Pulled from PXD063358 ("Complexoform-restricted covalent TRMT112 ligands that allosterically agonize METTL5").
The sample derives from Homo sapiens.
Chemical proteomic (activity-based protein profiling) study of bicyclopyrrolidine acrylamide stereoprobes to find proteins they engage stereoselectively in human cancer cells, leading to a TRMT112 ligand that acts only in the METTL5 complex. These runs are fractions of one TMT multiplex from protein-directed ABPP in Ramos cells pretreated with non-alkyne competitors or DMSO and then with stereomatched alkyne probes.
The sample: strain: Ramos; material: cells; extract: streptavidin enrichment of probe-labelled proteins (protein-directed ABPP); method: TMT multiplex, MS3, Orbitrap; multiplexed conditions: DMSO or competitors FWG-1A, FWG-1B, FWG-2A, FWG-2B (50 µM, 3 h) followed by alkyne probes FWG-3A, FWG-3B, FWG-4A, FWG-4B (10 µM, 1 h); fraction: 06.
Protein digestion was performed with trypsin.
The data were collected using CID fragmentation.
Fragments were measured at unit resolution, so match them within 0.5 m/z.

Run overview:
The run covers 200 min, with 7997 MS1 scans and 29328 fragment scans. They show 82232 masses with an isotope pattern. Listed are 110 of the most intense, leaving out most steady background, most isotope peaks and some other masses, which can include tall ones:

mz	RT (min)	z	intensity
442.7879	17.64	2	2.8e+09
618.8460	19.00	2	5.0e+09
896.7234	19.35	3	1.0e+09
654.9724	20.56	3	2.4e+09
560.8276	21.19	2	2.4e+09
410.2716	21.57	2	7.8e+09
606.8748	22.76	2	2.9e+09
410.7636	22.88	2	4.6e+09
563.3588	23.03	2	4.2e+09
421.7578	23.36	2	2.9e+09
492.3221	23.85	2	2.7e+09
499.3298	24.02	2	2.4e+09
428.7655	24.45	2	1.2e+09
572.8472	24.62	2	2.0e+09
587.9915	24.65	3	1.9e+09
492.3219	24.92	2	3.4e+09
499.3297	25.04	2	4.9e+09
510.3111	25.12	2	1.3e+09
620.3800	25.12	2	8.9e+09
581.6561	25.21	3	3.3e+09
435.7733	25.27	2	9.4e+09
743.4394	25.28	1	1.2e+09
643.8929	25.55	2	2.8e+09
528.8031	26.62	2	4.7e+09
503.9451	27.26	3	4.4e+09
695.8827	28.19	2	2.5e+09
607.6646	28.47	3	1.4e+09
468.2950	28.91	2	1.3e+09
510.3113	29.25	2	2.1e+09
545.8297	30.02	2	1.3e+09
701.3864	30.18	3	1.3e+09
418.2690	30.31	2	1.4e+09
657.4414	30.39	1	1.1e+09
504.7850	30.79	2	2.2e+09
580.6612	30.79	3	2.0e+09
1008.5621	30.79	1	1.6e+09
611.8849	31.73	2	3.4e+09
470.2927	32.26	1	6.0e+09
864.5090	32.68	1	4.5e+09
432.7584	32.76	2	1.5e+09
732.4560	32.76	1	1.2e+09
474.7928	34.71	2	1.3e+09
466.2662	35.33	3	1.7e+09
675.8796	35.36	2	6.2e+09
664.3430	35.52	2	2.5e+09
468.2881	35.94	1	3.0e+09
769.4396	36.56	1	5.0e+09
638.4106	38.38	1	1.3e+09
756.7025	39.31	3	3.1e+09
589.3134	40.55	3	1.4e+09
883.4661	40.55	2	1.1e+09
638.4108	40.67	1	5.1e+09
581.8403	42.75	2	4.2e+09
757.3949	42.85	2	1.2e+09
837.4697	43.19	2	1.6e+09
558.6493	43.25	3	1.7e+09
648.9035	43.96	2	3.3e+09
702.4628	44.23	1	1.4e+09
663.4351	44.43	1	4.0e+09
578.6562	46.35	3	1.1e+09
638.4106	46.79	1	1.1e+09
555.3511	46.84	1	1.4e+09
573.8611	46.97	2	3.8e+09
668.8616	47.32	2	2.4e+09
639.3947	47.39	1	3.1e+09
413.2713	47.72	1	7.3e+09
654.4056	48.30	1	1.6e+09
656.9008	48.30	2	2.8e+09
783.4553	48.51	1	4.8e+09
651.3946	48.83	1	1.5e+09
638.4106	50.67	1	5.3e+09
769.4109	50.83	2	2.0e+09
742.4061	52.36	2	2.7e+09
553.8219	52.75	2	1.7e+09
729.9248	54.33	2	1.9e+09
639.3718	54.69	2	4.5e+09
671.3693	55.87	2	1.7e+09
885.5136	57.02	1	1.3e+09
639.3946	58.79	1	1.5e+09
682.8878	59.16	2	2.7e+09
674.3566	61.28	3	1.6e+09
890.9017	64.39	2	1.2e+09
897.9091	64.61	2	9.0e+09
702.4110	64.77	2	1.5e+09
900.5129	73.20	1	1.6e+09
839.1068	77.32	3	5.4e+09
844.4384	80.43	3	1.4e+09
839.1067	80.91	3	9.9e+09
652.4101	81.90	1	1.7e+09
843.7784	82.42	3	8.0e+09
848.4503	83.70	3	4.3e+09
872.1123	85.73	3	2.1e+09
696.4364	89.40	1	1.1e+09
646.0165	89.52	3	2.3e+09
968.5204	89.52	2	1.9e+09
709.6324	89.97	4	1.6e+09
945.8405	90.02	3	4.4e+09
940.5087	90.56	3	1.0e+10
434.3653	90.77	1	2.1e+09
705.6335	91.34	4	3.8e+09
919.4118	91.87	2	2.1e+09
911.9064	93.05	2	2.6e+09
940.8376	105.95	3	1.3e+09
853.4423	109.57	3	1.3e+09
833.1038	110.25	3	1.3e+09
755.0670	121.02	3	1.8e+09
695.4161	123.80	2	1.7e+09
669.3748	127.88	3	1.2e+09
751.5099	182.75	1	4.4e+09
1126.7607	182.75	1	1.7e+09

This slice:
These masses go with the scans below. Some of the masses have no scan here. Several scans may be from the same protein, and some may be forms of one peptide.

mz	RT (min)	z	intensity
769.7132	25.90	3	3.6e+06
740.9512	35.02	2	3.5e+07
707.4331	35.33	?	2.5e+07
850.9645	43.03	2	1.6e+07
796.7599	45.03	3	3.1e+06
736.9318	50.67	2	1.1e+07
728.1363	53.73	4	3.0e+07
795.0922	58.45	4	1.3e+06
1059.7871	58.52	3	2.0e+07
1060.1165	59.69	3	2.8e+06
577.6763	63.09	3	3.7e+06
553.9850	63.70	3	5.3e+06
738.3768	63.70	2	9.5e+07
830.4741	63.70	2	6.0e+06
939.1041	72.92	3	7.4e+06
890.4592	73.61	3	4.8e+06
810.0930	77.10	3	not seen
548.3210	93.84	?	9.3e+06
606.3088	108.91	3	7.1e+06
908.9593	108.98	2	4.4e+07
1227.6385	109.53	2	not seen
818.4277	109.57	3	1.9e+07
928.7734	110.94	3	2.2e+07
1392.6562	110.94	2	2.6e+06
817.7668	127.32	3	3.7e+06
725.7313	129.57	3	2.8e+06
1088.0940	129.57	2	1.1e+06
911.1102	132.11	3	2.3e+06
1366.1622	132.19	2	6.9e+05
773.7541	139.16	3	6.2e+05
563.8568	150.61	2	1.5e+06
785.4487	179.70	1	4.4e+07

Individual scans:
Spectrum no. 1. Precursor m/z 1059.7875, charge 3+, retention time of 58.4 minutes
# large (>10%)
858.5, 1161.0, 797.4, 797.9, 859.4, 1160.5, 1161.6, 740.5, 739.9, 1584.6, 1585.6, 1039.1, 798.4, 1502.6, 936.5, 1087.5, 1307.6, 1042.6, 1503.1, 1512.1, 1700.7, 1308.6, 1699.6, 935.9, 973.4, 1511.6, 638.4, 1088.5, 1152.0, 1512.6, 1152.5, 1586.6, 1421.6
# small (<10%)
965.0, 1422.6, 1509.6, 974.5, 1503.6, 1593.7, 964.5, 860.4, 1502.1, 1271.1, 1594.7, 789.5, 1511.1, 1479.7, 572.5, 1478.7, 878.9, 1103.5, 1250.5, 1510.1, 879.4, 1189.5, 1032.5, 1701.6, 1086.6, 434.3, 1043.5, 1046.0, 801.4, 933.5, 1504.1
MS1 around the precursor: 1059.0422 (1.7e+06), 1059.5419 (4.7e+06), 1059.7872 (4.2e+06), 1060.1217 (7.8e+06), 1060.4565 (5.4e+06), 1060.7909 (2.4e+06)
Fragment matches: 434.3: y4+ | 638.4: y6+ +GF | 801.4: y7+ +Y | 858.5: y8+ +G | 973.4: y9+ +D | 1087.5: y10+ +N | 1250.5: y11+ +Y | 1307.6: y12+ +G | 1421.6: y13+ +N | 1584.6: y14+ +Y | 1699.6: y15+ +D | 1086.6: b8+ | 1478.7: b12+ | 739.9: b12++ | 1593.7: b13+ +D | 797.4: b13++ | 878.9: b14++ +Y | 935.9: b15++ +N | 964.5: b16++ +G | 1046.0: b17++ +Y | 1160.5: b19++ +ND | 1502.1: b26++ | 859.4: y8+ iso1 | 974.5: y9+ iso1 | 1088.5: y10+ iso1 | 1308.6: y12+ iso1 | 1422.6: y13+ iso1 | 1479.7: b12+ iso1 | 1585.6: y14+ iso1 | 1594.7: b13+ iso1 | 1700.7: y15+ iso1
Candidates, best first:
1. [+304.2071]-RGAYGGGYGGYDDYNGYNDGYGFGSDR (prob. 0.99)

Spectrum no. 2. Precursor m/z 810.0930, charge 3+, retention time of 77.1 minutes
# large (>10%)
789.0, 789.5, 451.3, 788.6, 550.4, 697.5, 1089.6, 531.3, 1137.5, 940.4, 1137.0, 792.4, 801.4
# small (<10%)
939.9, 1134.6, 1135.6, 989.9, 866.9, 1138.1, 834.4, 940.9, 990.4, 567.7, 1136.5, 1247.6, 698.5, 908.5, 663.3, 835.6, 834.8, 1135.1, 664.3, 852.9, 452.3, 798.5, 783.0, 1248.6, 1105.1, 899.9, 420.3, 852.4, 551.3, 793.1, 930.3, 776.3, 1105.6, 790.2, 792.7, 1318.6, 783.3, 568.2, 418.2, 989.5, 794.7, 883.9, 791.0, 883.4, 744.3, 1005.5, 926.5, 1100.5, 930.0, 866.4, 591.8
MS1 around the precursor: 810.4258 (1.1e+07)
Fragment matches: 451.3: y1+ +K[+304.2071] | 550.4: y2+ +V | 697.5: y3+ +F | 834.4: y4+ +H | 883.4: y12++ | 420.3: b1+ +[+304.2071]-D | 663.3: b3+ +QD | 1005.5: b6+ +LTQ | 1134.6: b7+ +E | 1247.6: b8+ +I | 1318.6: b9+ +A | 866.4: b12++ +M[+15.9949]EH | 940.4: b13++ +F | 989.9: b14++ +V | 531.3: b2-NH3+ | 789.0: b11-H2O++ | 452.3: y1+ iso1 | 551.3: y2+ iso1 | 698.5: y3+ iso1 | 1248.6: b8+ iso1
Candidates, best first:
1. [+304.2071]-DQDLTQEIAM[+15.9949]EHFVK[+304.2071] (prob. 0.99)

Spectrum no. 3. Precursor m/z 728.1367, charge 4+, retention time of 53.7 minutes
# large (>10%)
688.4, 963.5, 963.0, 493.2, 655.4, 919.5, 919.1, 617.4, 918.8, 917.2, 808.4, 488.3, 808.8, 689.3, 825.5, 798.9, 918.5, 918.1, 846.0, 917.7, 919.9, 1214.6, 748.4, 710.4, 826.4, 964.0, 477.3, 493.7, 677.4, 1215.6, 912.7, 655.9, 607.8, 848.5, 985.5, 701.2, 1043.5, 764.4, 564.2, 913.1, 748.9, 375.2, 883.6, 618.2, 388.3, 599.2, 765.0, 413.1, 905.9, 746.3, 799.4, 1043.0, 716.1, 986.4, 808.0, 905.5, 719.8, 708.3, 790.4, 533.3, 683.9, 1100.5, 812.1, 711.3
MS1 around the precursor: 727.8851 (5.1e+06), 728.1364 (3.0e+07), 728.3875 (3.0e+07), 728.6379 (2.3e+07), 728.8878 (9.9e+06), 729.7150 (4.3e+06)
Fragment matches: 375.2: y3+ +ISR | 488.3: y4+ +I | 617.4: y5+ +E | 688.4: y6+ +A | 825.5: y7+ +H | 985.5: y8+ +C[+57.0215] | 493.2: y8++ | 1100.5: y9+ +D | 1214.6: y10+ +N | 607.8: y10++ | 477.3: b2+ +[+304.2071]-GD | 564.2: b3+ +S | 677.4: b4+ +L | 764.4: b5+ +S | 655.4: b7++ +LK[+304.2071] | 683.9: b8++ +G | 748.4: b9++ +E | 798.9: b10++ +T | 848.5: b11++ +V | 905.5: b12++ +N | 963.5: b13++ +D | 1043.0: b14++ +C[+57.0215] | 846.0: b18+++ | 746.3: b5-H2O+ | 808.4: b17+++ or y7-NH3+ | 618.2: y5+ iso1 | 689.3: y6+ iso1 | 986.4: y8+ iso1 | 1215.6: y10+ iso1
Candidates, best first:
1. [+304.2071]-GDSLSLK[+304.2071]GETVNDC[+57.0215]HAEIISR (prob. 0.99)

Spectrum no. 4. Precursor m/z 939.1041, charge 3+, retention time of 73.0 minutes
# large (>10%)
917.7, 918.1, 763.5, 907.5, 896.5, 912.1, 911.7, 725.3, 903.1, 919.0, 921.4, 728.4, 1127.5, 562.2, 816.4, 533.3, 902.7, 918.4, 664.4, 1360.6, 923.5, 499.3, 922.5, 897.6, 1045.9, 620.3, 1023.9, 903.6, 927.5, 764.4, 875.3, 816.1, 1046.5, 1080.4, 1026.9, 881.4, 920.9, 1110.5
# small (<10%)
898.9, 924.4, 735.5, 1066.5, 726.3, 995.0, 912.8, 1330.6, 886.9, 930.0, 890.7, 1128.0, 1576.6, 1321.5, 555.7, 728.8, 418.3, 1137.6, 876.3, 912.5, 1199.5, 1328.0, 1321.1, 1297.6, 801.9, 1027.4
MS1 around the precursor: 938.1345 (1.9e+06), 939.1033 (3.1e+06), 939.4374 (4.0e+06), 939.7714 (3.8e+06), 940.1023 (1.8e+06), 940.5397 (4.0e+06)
Fragment matches: 562.2: y6+ | 725.3: y7+ +Y | 881.4: y9+ +GV | 1066.5: y11+ +QG | 1360.6: y13+ +M[+15.9949]M[+15.9949] | 1576.6: y15+ +TD | 1026.9: y19++ | 533.3: b2+ +[+304.2071]-LD | 664.4: b3+ +M | 763.5: b4+ +V | 499.3: b6++ +PH | 1110.5: b7+ +L | 555.7: b7++ | 620.3: b8++ +E | 728.4: b10++ +TD | 801.9: b11++ +M[+15.9949] | 875.3: b12++ +M[+15.9949] | 1045.9: b16++ | 1127.5: b17++ +Y | 1321.5: b22++ | 921.4: y10-NH3+ | 726.3: y7+ iso1 | 764.4: b4+ iso1 | 922.5: y10-NH3+ iso1
Candidates, best first:
1. [+304.2071]-LDMVPHLETDM[+15.9949]M[+15.9949]QGGVYGSGGER (prob. 0.99)

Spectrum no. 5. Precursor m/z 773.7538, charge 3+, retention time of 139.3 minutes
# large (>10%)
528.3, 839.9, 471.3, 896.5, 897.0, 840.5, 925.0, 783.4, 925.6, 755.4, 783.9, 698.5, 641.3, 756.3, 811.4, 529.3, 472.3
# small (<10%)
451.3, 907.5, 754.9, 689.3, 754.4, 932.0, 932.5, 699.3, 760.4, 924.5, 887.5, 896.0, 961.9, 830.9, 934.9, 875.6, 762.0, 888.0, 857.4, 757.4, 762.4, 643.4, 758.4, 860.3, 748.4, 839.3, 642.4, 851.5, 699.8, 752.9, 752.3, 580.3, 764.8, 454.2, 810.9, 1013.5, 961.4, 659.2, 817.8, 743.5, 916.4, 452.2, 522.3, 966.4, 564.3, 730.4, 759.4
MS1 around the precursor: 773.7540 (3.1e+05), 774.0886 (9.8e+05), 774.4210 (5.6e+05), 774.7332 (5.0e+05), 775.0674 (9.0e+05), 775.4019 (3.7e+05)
Fragment matches: 471.3: y4+ | 528.3: y5+ +G | 641.3: y6+ +L | 754.4: y7+ +L | 811.4: y8+ +G | 924.5: y9+ +L | 760.4: b5+ | 907.5: b6+ +F | 698.5: b10++ | 754.9: b11++ +L | 783.4: b12++ +G | 839.9: b13++ +L | 896.5: b14++ +L | 925.0: b15++ +G | 689.3: b4+ or b10-H2O++ | 472.3: y4+ iso1 | 529.3: y5+ iso1 | 642.4: y6+ iso1
Candidates, best first:
1. [+304.2071]-DVAVAFTEEELGLLGPAQR (prob. 0.99)

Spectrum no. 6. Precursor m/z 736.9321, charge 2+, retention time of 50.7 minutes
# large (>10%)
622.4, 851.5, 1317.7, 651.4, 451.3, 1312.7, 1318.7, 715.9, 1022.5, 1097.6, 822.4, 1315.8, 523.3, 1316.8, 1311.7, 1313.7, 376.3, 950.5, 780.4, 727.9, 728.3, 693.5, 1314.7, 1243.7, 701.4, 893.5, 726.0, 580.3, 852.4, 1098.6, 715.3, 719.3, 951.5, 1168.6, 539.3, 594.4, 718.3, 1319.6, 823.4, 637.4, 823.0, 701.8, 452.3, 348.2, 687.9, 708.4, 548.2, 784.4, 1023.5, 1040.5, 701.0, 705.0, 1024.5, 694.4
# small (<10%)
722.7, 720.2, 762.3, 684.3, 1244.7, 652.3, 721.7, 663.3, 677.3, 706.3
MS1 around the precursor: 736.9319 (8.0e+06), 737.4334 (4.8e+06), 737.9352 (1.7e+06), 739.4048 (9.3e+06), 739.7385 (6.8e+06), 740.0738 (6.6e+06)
Fragment matches: 451.3: y1+ +K[+304.2071] | 580.3: y2+ +E | 693.5: y3+ +L | 822.4: y4+ +E | 950.5: y6+ +AG | 1097.6: y7+ +F | 376.3: b1+ +[+304.2071]-A | 523.3: b2+ +F | 594.4: b3+ +A | 651.4: b4+ +G | 780.4: b5+ +E | 893.5: b6+ +L | 1022.5: b7+ +E | 762.3: b5-H2O+ | 348.2: a1+ | 727.9: precursor-H2O++ | 452.3: y1+ iso1 | 652.3: b4+ iso1 | 694.4: y3+ iso1 | 951.5: y6+ iso1 | 1023.5: b7+ iso1 | 1098.6: y7+ iso1
Candidates, best first:
1. [+304.2071]-AFAGELEK[+304.2071] (prob. 0.99)

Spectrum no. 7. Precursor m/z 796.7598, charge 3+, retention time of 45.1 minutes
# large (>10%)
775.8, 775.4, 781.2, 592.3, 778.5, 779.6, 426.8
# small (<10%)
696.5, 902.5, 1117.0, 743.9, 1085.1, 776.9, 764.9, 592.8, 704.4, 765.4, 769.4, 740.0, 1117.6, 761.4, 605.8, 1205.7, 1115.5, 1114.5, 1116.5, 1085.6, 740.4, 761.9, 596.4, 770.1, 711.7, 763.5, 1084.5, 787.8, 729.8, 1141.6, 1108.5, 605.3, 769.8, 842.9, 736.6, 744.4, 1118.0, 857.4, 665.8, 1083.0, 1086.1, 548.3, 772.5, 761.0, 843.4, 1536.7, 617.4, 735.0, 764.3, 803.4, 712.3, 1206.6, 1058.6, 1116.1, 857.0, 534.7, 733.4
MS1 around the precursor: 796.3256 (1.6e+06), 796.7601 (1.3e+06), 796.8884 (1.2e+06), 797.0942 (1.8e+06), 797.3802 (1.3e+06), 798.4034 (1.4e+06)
Fragment matches: 617.4: y6+ | 704.4: y7+ +S | 803.4: y8+ +V | 902.5: y9+ +V | 1058.6: y11+ +GV | 1205.7: y12+ +M[+15.9949] | 1536.7: y15+ +SED | 426.8: b2++ +[+304.2071]-K[+304.2071]D | 592.3: b5++ +SED | 743.9: b8++ +M[+15.9949]GV | 842.9: b10++ +VV | 1206.6: y12+ iso1
Candidates, best first:
1. [+304.2071]-K[+304.2071]DSEDM[+15.9949]GVVVSLGTGNR (prob. 0.90)

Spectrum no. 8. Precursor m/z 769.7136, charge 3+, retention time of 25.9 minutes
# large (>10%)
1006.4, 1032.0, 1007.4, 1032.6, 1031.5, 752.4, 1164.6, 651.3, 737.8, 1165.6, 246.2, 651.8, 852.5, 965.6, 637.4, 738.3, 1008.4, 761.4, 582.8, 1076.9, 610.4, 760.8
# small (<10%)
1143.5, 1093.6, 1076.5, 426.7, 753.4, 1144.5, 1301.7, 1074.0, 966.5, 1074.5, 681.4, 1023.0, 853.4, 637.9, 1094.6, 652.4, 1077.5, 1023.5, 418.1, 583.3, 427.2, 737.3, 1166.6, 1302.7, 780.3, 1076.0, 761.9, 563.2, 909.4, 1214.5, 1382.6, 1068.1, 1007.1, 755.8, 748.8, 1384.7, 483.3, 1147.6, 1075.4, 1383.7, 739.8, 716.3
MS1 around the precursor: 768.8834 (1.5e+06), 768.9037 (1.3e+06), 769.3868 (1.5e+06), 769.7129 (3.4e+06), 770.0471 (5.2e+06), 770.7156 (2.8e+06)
Fragment matches: 246.2: y2+ +AR | 780.3: y8+ | 909.4: y9+ +E | 1006.4: y10+ +P | 1143.5: y11+ +H | 1214.5: y12+ +A | 610.4: b3+ +[+304.2071]-SFA | 681.4: b4+ +A | 852.5: b6+ +NG | 426.7: b6++ | 965.6: b7+ +I | 1093.6: b8+ +Q | 1164.6: b9+ +A | 582.8: b9++ | 1301.7: b10+ +H | 651.3: b10++ | 1032.0: b18++ | 1147.6: b9-NH3+ | 853.4: b6+ iso1 | 966.5: b7+ iso1 | 1094.6: b8+ iso1 | 1144.5: y11+ iso1 | 1165.6: b9+ iso1 | 1302.7: b10+ iso1
Candidates, best first:
1. [+304.2071]-SFAANGIQAHPESSTGSDAR (prob. 0.99)

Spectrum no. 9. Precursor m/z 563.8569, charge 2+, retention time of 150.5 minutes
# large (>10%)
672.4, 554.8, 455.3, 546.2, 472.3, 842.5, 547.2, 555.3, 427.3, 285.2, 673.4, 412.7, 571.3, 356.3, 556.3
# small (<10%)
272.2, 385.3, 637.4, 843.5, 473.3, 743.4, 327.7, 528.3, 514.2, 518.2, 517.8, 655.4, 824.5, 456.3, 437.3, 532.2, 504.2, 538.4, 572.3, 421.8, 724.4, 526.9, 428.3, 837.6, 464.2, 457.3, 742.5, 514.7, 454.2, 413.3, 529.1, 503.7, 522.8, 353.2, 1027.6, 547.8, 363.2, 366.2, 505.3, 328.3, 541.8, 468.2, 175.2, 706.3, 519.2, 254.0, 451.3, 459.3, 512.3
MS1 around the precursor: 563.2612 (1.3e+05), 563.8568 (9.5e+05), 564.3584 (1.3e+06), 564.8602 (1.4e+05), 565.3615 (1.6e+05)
Fragment matches: none
Candidates, best first: unassigned

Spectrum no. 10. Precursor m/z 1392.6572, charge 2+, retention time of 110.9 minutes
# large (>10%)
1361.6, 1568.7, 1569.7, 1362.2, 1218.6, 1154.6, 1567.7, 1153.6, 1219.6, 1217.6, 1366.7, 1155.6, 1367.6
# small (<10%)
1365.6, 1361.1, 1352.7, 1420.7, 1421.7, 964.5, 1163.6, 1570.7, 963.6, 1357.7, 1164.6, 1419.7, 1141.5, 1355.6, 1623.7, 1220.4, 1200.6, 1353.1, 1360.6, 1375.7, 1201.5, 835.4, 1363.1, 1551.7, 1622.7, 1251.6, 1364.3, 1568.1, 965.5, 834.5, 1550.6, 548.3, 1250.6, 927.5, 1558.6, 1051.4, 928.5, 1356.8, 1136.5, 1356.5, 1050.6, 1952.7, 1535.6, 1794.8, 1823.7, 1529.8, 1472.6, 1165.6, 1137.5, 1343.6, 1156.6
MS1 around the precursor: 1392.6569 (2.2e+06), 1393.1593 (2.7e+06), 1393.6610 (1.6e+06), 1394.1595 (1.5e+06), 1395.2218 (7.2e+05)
Fragment matches: 1217.6: y9+ | 1419.7: y11+ +SD | 548.3: b2+ +[+304.2071]-GW | 834.5: b5+ +TGQ | 963.6: b6+ +E | 1050.6: b7+ +S | 1163.6: b8+ +L | 1250.6: b9+ +S | 1365.6: b10+ +D | 1567.7: b12+ +SD | 1200.6: y9-NH3+ | 1550.6: b12-NH3+ | 1164.6: b8+ iso1 | 1201.5: y9-NH3+ iso1 | 1551.7: b12-NH3+ iso1
Candidates, best first:
1. [+304.2071]-GWTGQESLSDSDPEM[+15.9949]WELLQR (prob. 0.90)

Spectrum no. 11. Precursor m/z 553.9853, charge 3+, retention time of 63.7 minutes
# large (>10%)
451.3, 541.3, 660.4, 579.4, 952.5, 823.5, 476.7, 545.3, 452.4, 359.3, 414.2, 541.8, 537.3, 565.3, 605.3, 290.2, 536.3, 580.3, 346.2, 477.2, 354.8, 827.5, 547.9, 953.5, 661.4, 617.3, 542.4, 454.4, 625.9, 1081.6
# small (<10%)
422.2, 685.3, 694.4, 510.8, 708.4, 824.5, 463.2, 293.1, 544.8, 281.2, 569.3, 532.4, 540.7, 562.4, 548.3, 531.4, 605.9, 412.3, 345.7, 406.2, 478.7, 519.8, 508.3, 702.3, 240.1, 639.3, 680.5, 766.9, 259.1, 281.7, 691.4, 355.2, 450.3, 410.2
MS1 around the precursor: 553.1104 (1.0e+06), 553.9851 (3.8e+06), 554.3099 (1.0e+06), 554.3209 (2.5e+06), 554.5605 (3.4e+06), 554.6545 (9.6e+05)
Fragment matches: 451.3: y1+ +K[+304.2071] | 579.4: y2+ +Q | 290.2: y2++ | 708.4: y3+ +E | 354.8: y3++ | 565.3: y6++ +EYE | 531.4: b2+ +[+304.2071]-IL | 660.4: b3+ +E | 823.5: b4+ +Y | 412.3: b4++ | 952.5: b5+ +E | 476.7: b5++ | 1081.6: b6+ +E | 541.3: b6++ | 605.3: b7++ +Q | 562.4: y2-NH3+ | 691.4: y3-NH3+ | 410.2: y4-H2O++ | 532.4: b6-H2O++ | 547.9: precursor-H2O+++ | 452.4: y1+ iso1 | 580.3: y2+ iso1 | 661.4: b3+ iso1 | 824.5: b4+ iso1 | 953.5: b5+ iso1
Candidates, best first:
1. [+304.2071]-ILEYEEQK[+304.2071] (prob. 0.99)

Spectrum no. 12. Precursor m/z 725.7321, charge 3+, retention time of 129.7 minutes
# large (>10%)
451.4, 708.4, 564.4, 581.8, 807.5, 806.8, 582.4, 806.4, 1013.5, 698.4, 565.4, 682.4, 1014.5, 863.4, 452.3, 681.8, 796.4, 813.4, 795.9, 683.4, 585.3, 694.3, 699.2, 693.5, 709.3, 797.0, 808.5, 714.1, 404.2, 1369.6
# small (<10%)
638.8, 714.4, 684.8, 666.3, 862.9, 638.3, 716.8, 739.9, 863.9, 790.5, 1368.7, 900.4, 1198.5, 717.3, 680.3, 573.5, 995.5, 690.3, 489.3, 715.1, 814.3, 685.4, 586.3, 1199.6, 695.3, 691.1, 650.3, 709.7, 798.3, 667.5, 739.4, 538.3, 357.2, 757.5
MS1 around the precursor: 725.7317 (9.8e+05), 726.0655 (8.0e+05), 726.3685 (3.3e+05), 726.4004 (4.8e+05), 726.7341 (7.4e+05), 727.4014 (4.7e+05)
Fragment matches: 451.4: y1+ +K[+304.2071] | 564.4: y2+ +L | 693.5: y3+ +E | 807.5: y4+ +N | 404.2: y4++ | 489.3: y6++ +GI | 581.8: y8++ +GQ | 638.8: y9++ +L | 682.4: y10++ +S | 739.9: y11++ +D | 795.9: y12++ +L | 357.2: b3+ +LQD | 585.3: b5+ +DI | 698.4: b6+ +L | 813.4: b7+ +D | 900.4: b8+ +S | 1013.5: b9+ +L | 1198.5: b11+ +GQ | 1368.7: b13+ +GI | 684.8: b13++ | 806.8: b15++ +NE | 863.4: b16++ +L | 790.5: y4-NH3+ | 680.3: b6-H2O+ | 995.5: b9-H2O+ | 452.3: y1+ iso1 | 565.4: y2+ iso1 | 586.3: b5+ iso1 | 699.2: b6+ iso1 | 808.5: y4+ iso1 | 814.3: b7+ iso1 | 1014.5: b9+ iso1 | 1199.6: b11+ iso1
Candidates, best first:
1. LQDDILDSLGQGINELK[+304.2071] (prob. 0.99)

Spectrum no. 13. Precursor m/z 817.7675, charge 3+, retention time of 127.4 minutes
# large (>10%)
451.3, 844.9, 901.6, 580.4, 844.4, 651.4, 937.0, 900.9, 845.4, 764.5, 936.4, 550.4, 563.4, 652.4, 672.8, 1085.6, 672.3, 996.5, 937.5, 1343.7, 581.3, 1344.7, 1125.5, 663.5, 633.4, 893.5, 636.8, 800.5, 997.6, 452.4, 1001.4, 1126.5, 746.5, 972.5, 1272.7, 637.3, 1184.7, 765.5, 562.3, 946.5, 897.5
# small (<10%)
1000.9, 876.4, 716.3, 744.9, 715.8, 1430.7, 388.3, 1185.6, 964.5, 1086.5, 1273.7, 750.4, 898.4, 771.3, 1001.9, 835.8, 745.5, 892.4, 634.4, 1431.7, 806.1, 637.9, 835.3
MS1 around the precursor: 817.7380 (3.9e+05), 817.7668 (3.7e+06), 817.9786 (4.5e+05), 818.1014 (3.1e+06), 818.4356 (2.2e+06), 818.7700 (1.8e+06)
Fragment matches: 451.3: y1+ +K[+304.2071] | 580.4: y2+ +E | 651.4: y3+ +A | 764.5: y4+ +I | 893.5: y5+ +E | 550.4: b3+ +[+304.2071]-STG | 750.4: b5+ +EA | 897.5: b6+ +F | 996.5: b7+ +V | 1125.5: b8+ +Q[+0.9840] | 1272.7: b9+ +F | 636.8: b9++ | 1343.7: b10+ +A | 672.8: b10++ | 1430.7: b11+ +S | 716.3: b11++ | 844.9: b13++ +QE | 900.9: b14++ +I | 937.0: b15++ +A | 1001.4: b16++ +E | 562.3: y2-H2O+ | 633.4: y3-H2O+ | 746.5: y4-H2O+ | 663.5: b10-H2O++ | 835.3: b13-H2O++ | 563.4: b8++ or y2-NH3+ | 452.4: y1+ iso1 | 581.3: y2+ iso1 | 652.4: y3+ iso1 | 765.5: y4+ iso1 | 898.4: b6+ iso1 | 997.6: b7+ iso1 | 1126.5: b8+ iso1 | 1273.7: b9+ iso1 | 1344.7: b10+ iso1 | 1431.7: b11+ iso1
Candidates, best first:
1. [+304.2071]-STGEAFVQ[+0.9840]FASQEIAEK[+304.2071] (prob. 0.95)

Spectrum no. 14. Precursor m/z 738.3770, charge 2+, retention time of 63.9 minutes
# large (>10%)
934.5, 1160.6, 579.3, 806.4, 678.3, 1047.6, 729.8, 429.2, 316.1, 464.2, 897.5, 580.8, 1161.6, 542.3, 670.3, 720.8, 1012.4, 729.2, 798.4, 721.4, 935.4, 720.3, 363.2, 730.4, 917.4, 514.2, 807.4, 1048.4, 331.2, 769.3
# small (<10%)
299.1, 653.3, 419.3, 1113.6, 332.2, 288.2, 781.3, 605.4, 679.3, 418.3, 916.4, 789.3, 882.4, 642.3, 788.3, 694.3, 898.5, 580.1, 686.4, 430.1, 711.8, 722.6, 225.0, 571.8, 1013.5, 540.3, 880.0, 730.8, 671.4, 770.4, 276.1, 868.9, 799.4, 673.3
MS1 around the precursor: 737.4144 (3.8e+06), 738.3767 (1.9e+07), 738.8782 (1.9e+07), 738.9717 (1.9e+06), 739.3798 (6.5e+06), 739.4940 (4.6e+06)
Fragment matches: none
Candidates, best first: unidentified

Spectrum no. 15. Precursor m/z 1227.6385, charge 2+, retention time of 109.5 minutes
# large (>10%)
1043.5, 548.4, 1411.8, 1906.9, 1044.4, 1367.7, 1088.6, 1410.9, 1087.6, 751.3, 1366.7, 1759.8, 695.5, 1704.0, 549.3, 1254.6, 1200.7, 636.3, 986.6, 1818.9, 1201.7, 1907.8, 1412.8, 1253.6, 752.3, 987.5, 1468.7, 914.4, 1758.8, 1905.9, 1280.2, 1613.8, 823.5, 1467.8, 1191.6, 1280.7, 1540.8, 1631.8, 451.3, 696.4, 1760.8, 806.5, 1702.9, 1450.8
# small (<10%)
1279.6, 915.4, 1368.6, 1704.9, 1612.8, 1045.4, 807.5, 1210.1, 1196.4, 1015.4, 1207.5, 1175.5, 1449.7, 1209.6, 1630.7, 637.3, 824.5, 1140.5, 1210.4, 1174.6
Fragment matches: 451.3: y1+ +K[+304.2071] | 548.4: y2+ +P | 695.5: y3+ +F | 823.5: y4+ +Q | 986.6: y5+ +Y | 1087.6: y6+ +T | 1200.7: y7+ +I | 1410.9: y9+ +PI | 1702.9: y11+ +YE | 636.3: b3+ +[+304.2071]-SED | 751.3: b4+ +D | 914.4: b5+ +Y | 1043.5: b6+ +E | 1140.5: b7+ +P | 1253.6: b8+ +I | 1366.7: b9+ +I | 1467.8: b10+ +T | 1630.7: b11+ +Y | 1758.8: b12+ +Q | 1905.9: b13+ +F | 806.5: y4-NH3+ | 1449.7: b10-H2O+ | 1612.8: b11-H2O+ | 1015.4: a6+ | 549.3: y2+ iso1 | 637.3: b3+ iso1 | 696.4: y3+ iso1 | 752.3: b4+ iso1 | 824.5: y4+ iso1 | 915.4: b5+ iso1 | 1044.4: b6+ iso1 | 1201.7: y7+ iso1
Candidates, best first:
1. [+304.2071]-SEDDYEPIITYQFPK[+304.2071] via the M+1 peak (prob. 0.95)

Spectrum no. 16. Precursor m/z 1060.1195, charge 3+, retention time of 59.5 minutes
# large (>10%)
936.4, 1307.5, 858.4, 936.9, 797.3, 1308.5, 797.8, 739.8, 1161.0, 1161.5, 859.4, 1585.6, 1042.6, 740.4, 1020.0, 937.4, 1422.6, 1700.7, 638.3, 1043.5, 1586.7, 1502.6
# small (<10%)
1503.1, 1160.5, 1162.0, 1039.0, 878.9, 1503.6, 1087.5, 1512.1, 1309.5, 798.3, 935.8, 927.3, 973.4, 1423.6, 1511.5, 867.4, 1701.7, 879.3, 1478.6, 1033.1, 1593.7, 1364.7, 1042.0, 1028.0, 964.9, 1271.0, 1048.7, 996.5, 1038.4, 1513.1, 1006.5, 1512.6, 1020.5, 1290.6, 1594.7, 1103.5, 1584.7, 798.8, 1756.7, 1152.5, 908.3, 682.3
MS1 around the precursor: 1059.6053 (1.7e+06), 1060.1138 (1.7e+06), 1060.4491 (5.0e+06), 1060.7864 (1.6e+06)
Relative to scan 1, this peptide measures about 1.00 Da heavier. Recurring here: that scan's b16++, b19++, b26++, y6+, y8+, y9+, y10+ and y12+.
Fragment matches: 638.3: y6+ | 858.4: y8+ +GY | 973.4: y9+ +D | 1087.5: y10+ +N | 1307.5: y12+ +GY | 1422.6: y13+ +N[+0.9840] | 1585.6: y14+ +Y | 1700.7: y15+ +D | 908.3: y16++ +D | 682.3: b11++ | 1478.6: b12+ +D | 739.8: b12++ | 1593.7: b13+ +D | 797.3: b13++ | 1756.7: b14+ +Y | 878.9: b14++ | 936.4: b15++ +N[+0.9840] | 964.9: b16++ +G | 1103.5: b18++ +YN | 1161.0: b19++ +D | 1271.0: b21++ +GY | 1502.6: b26++ | 859.4: y8+ iso1 | 1308.5: y12+ iso1 | 1423.6: y13+ iso1 | 1586.7: y14+ iso1 | 1594.7: b13+ iso1 | 1701.7: y15+ iso1
Candidates, best first:
1. [+304.2071]-RGAYGGGYGGYDDYN[+0.9840]GYNDGYGFGSDR (prob. 0.90)

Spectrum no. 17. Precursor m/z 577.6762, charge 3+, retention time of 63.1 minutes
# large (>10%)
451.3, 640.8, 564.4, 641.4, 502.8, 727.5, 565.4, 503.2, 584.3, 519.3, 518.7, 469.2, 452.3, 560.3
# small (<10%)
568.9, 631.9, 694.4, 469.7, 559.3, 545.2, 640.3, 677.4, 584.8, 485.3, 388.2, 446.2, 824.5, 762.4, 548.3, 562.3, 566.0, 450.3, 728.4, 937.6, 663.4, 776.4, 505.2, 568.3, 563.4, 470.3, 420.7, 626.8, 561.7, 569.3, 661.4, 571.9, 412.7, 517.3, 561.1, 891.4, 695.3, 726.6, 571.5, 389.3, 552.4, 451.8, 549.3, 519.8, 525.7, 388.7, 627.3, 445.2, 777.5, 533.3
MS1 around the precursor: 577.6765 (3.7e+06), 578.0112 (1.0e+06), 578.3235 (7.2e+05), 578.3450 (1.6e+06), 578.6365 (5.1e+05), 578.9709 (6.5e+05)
Fragment matches: 451.3: y1+ +K[+304.2071] | 564.4: y2+ +L | 727.5: y3+ +Y | 548.3: b2+ +DK[+304.2071] | 663.4: b3+ +D | 762.4: b4+ +V | 891.4: b5+ +E | 502.8: b6++ +L | 584.3: b7++ +Y | 640.8: b8++ +L | 631.9: b8-H2O++ | 565.4: y2+ iso1 | 728.4: y3+ iso1
Candidates, best first:
1. DK[+304.2071]DVELYLK[+304.2071] (prob. 0.99)

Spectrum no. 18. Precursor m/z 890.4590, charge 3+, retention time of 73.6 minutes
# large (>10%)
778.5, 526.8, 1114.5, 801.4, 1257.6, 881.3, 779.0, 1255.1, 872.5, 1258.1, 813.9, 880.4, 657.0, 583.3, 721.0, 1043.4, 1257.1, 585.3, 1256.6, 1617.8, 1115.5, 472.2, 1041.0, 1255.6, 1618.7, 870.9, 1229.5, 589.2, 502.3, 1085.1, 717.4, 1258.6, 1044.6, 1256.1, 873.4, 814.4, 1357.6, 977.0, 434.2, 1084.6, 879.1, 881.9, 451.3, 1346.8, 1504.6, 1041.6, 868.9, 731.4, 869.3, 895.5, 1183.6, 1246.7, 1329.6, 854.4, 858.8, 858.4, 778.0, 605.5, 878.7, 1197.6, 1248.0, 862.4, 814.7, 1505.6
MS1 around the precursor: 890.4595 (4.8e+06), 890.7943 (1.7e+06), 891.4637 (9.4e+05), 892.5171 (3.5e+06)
Fragment matches: 502.3: y4+ | 589.2: y5+ +S | 717.4: y6+ +Q | 880.4: y7+ +Y | 1043.4: y8+ +Y | 1114.5: y9+ +A | 1229.5: y10+ +D | 1357.6: y11+ +Q | 1504.6: y12+ +F | 1617.8: y13+ +L | 526.8: b4++ | 583.3: b5++ +L | 657.0: b6++ +F | 721.0: b7++ +Q | 778.5: b8++ +D | 813.9: b9++ +A | 895.5: b10++ +Y | 977.0: b11++ +Y | 1041.0: b12++ +Q | 1084.6: b13++ +S | 1197.6: b15++ +PE | 1248.0: b16++ +T | 862.4: y7-H2O+ | 1044.6: y8+ iso1 | 1115.5: y9+ iso1 | 1505.6: y12+ iso1 | 1618.7: y13+ iso1
Candidates, best first:
1. [+304.2071]-K[+304.2071]AEDLFQDAYYQSPETR (prob. 0.99)

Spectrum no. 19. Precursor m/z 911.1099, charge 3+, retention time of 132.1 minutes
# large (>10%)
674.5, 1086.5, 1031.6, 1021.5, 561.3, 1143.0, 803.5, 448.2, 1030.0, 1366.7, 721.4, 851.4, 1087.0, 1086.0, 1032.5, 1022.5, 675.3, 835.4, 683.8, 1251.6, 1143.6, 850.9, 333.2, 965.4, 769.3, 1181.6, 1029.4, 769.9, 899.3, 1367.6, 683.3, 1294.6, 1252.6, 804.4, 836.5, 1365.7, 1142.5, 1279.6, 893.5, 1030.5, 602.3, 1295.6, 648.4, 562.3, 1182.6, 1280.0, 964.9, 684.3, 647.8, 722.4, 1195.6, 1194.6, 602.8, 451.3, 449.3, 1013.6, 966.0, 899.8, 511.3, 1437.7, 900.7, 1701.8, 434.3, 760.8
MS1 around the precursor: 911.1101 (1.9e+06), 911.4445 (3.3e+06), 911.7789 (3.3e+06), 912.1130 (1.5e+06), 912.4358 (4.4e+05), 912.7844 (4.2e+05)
Fragment matches: 333.2: y3+ +GTR | 448.2: y4+ +D | 561.3: y5+ +L | 674.5: y6+ +I | 803.5: y7+ +E | 1031.6: y9+ +DL | 1194.6: y10+ +Y | 1251.6: y11+ +G | 1366.7: y12+ +D | 683.8: y12++ | 1437.7: y13+ +A | 434.3: b1+ +[+304.2071]-E | 721.4: b4+ +TSV | 835.4: b5+ +N | 1021.5: b6+ +W | 511.3: b6++ | 1181.6: b7+ +C[+57.0215] | 1294.6: b8+ +L | 647.8: b8++ | 1365.7: b9+ +A | 769.3: b11++ +DG | 851.4: b12++ +Y | 965.4: b14++ +DL | 1029.4: b15++ +E | 1086.5: b16++ +I | 1143.0: b17++ +L | 1279.6: b20++ +DGT | 1013.6: y9-H2O+ | 760.8: b11-H2O++ or b11-NH3++ | 449.3: y4+ iso1 | 562.3: y5+ iso1 | 675.3: y6+ iso1 | 722.4: b4+ iso1 | 804.4: y7+ iso1 | 1022.5: b6+ iso1 | 1032.5: y9+ iso1 | 1182.6: b7+ iso1 | 1252.6: y11+ iso1 | 1295.6: b8+ iso1 | 1367.6: y12+ iso1
Candidates, best first:
1. [+304.2071]-ETSVNWC[+57.0215]LADGYDLEILDGTR (prob. 0.99)

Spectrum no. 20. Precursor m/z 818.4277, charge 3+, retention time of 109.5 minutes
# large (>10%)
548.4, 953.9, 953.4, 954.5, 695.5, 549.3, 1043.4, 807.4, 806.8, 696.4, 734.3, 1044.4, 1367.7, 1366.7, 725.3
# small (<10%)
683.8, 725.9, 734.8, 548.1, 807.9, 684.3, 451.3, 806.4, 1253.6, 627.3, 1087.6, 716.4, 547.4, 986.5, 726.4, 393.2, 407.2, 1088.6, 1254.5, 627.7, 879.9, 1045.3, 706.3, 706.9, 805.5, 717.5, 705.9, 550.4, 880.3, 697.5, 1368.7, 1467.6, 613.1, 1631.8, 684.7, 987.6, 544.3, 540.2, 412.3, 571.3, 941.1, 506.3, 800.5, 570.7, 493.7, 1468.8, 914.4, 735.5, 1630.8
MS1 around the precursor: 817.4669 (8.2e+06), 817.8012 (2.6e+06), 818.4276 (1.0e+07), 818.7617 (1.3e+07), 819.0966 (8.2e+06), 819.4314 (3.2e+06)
Fragment matches: 451.3: y1+ +K[+304.2071] | 548.4: y2+ +P | 695.5: y3+ +F | 986.5: y5+ +YQ | 1087.6: y6+ +T | 705.9: y9++ +PII | 914.4: b5+ | 1043.4: b6+ +E | 1253.6: b8+ +PI | 627.3: b8++ | 1366.7: b9+ +I | 683.8: b9++ | 1467.6: b10+ +T | 734.3: b10++ | 1630.8: b11+ +Y | 879.9: b12++ +Q | 953.9: b13++ +F | 805.5: y4-H2O+ | 725.3: b10-H2O++ | 806.8: b11-H2O++ | 549.3: y2+ iso1 | 696.4: y3+ iso1 | 987.6: y5+ iso1 | 1044.4: b6+ iso1 | 1088.6: y6+ iso1 | 1254.5: b8+ iso1 | 1367.7: b9+ iso1 | 1468.8: b10+ iso1
Candidates, best first:
1. [+304.2071]-SEDDYEPIITYQFPK[+304.2071] (prob. 0.99)

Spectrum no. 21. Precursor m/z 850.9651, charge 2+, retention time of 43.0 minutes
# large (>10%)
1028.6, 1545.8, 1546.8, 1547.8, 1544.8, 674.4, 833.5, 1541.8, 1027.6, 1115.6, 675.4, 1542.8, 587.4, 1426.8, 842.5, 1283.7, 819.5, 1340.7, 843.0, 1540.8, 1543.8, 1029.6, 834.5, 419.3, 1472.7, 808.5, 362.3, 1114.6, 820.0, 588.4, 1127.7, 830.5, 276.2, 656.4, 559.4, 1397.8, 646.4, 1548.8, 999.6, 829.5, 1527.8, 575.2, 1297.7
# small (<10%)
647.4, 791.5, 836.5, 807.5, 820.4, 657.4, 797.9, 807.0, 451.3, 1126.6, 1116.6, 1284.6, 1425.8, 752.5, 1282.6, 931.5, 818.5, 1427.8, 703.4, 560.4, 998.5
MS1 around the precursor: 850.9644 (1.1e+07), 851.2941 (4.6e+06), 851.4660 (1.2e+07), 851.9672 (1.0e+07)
Fragment matches: 276.2: y2+ +TR | 575.2: y5+ +GLE | 703.4: y6+ +Q | 1027.6: y10+ | 1114.6: y11+ +S | 1282.6: y13+ +PA | 362.3: b1+ +[+304.2071]-G | 419.3: b2+ +G | 587.4: b4+ +PA | 674.4: b5+ +S | 998.5: b9+ | 1126.6: b10+ +Q | 1425.8: b13+ +GLE | 656.4: b5-H2O+ | 559.4: a4+ | 646.4: a5+ | 1397.8: a13+ | 842.5: precursor-H2O++ | 588.4: b4+ iso1
Candidates, best first:
1. [+304.2071]-GGPASPGGLQGLETR (prob. 0.99)

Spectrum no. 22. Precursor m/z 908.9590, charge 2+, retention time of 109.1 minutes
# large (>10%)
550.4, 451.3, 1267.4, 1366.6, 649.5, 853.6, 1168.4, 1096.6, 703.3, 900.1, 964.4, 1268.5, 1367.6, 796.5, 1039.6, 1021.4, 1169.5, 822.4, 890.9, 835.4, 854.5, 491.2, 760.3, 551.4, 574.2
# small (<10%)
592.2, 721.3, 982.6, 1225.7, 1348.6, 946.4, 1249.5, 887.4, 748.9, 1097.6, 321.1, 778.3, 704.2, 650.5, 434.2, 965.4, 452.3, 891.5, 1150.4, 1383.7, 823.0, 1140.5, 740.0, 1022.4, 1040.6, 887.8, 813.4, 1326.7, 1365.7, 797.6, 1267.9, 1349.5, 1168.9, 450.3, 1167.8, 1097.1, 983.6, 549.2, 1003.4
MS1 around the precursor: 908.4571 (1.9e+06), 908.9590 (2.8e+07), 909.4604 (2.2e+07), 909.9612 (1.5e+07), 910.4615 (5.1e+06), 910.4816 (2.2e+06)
Fragment matches: 451.3: y1+ +K[+304.2071] | 550.4: y2+ +V | 649.5: y3+ +V | 796.5: y4+ +F | 853.6: y5+ +G | 982.6: y6+ +E | 1039.6: y7+ +G | 1096.6: y8+ +G | 1225.7: y9+ +E | 1326.7: y10+ +T | 1383.7: y11+ +G | 748.9: y12++ +L | 822.4: y13++ +M[+15.9949] | 321.1: b2+ +[+42.0106]-MM[+15.9949] | 434.2: b3+ +L | 491.2: b4+ +G | 592.2: b5+ +T | 721.3: b6+ +E | 778.3: b7+ +G | 835.4: b8+ +G | 964.4: b9+ +E | 1021.4: b10+ +G | 1168.4: b11+ +F | 1267.4: b12+ +V | 1366.6: b13+ +V | 1365.7: y11-H2O+ | 813.4: y13-H2O++ | 574.2: b5-H2O+ | 703.3: b6-H2O+ | 760.3: b7-H2O+ | 946.4: b9-H2O+ | 1003.4: b10-H2O+ | 1150.4: b11-H2O+ | 1249.5: b12-H2O+ | 1348.6: b13-H2O+ | 1140.5: a11+ | 900.1: precursor-H2O++ | 452.3: y1+ iso1 | 551.4: y2+ iso1 | 650.5: y3+ iso1 | 704.2: b6-H2O+ iso1 | 797.6: y4+ iso1 | 854.5: y5+ iso1 | 965.4: b9+ iso1 | 983.6: y6+ iso1 | 1022.4: b10+ iso1 | 1040.6: y7+ iso1 | 1349.5: b13-H2O+ iso1 | 1367.6: b13+ iso1
Candidates, best first:
1. [+42.0106]-MM[+15.9949]LGTEGGEGFVVK[+304.2071] (prob. 0.98)

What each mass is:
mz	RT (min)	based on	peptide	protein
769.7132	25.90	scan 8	[+304.2071]-SFAANGIQAHPESSTGSDAR	DNTTIP2
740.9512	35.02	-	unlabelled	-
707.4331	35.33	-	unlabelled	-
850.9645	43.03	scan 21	[+304.2071]-GGPASPGGLQGLETR	HJURP
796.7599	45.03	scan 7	[+304.2071]-K[+304.2071]DSEDM[+15.9949]GVVVSLGTGNR	ADAR
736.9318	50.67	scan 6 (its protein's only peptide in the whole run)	[+304.2071]-AFAGELEK[+304.2071]	SMCR8 (rests on one peptide)
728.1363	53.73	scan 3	[+304.2071]-GDSLSLK[+304.2071]GETVNDC[+57.0215]HAEIISR	ADAR
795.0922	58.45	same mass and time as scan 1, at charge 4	[+304.2071]-RGAYGGGYGGYDDYNGYNDGYGFGSDR	HNRNPH1
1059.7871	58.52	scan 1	[+304.2071]-RGAYGGGYGGYDDYNGYNDGYGFGSDR	HNRNPH1
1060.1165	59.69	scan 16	[+304.2071]-RGAYGGGYGGYDDYN[+0.9840]GYNDGYGFGSDR	HNRNPH1
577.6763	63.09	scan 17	DK[+304.2071]DVELYLK[+304.2071]	TBC1D13
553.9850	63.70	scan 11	[+304.2071]-ILEYEEQK[+304.2071]	DENND2D (or a close relative)
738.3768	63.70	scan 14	unlabelled	-
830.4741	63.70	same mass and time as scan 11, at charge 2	[+304.2071]-ILEYEEQK[+304.2071]	DENND2D (or a close relative)
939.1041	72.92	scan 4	[+304.2071]-LDMVPHLETDM[+15.9949]M[+15.9949]QGGVYGSGGER	AKAP8L
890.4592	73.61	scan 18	[+304.2071]-K[+304.2071]AEDLFQDAYYQSPETR	ASMTL
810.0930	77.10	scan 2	[+304.2071]-DQDLTQEIAM[+15.9949]EHFVK[+304.2071]	AKAP8L
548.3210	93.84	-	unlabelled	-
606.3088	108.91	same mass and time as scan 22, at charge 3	[+42.0106]-MM[+15.9949]LGTEGGEGFVVK[+304.2071]	HNRNPH1
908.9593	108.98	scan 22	[+42.0106]-MM[+15.9949]LGTEGGEGFVVK[+304.2071]	HNRNPH1
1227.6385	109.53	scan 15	[+304.2071]-SEDDYEPIITYQFPK[+304.2071] via the M+1 peak	DENND2D (or a close relative)
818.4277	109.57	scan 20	[+304.2071]-SEDDYEPIITYQFPK[+304.2071]	DENND2D (or a close relative)
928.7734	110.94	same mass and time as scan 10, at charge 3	[+304.2071]-GWTGQESLSDSDPEM[+15.9949]WELLQR	SHMT2
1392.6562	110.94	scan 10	[+304.2071]-GWTGQESLSDSDPEM[+15.9949]WELLQR	SHMT2
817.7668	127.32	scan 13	[+304.2071]-STGEAFVQ[+0.9840]FASQEIAEK[+304.2071]	HNRNPH1 (or a close relative)
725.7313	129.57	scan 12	LQDDILDSLGQGINELK[+304.2071]	DENND2D (or a close relative)
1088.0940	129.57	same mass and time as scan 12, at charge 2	LQDDILDSLGQGINELK[+304.2071]	DENND2D (or a close relative)
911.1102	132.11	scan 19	[+304.2071]-ETSVNWC[+57.0215]LADGYDLEILDGTR	ADAR
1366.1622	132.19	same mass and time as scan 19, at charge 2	[+304.2071]-ETSVNWC[+57.0215]LADGYDLEILDGTR	ADAR
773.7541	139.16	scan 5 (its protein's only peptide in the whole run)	[+304.2071]-DVAVAFTEEELGLLGPAQR	ZNF226 (rests on one peptide)
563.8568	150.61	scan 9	unlabelled	-
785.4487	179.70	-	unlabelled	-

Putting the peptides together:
- Scans 1, 13, 16 and 22: 3 peptides of Heterogeneous nuclear ribonucleoprotein H (HNRNPH1, P31943). These scans cover residues 1-14, 151-167 and 233-259 of its 449 residues. 1 of the peptides could also come from a close relative.
- Scans 2 and 4: 2 peptides of A-kinase anchor protein 8-like (AKAP8L, Q9ULX6). These scans cover residues 99-121 and 463-477 of its 646 residues.
- Scans 3, 7 and 19: 3 peptides of Double-stranded RNA-specific adenosine deaminase (ADAR, P55265). These scans cover residues 876-892, 896-916 and 1123-1143 of its 1226 residues.
- Scans 11, 12, 15 and 20: 3 peptides of Isoform 2 of DENN domain-containing protein 2D (DENND2D, Q9H6A0-2). These scans cover residues 64-78, 347-363 and 450-457 of its 468 residues. Each could also come from a close relative.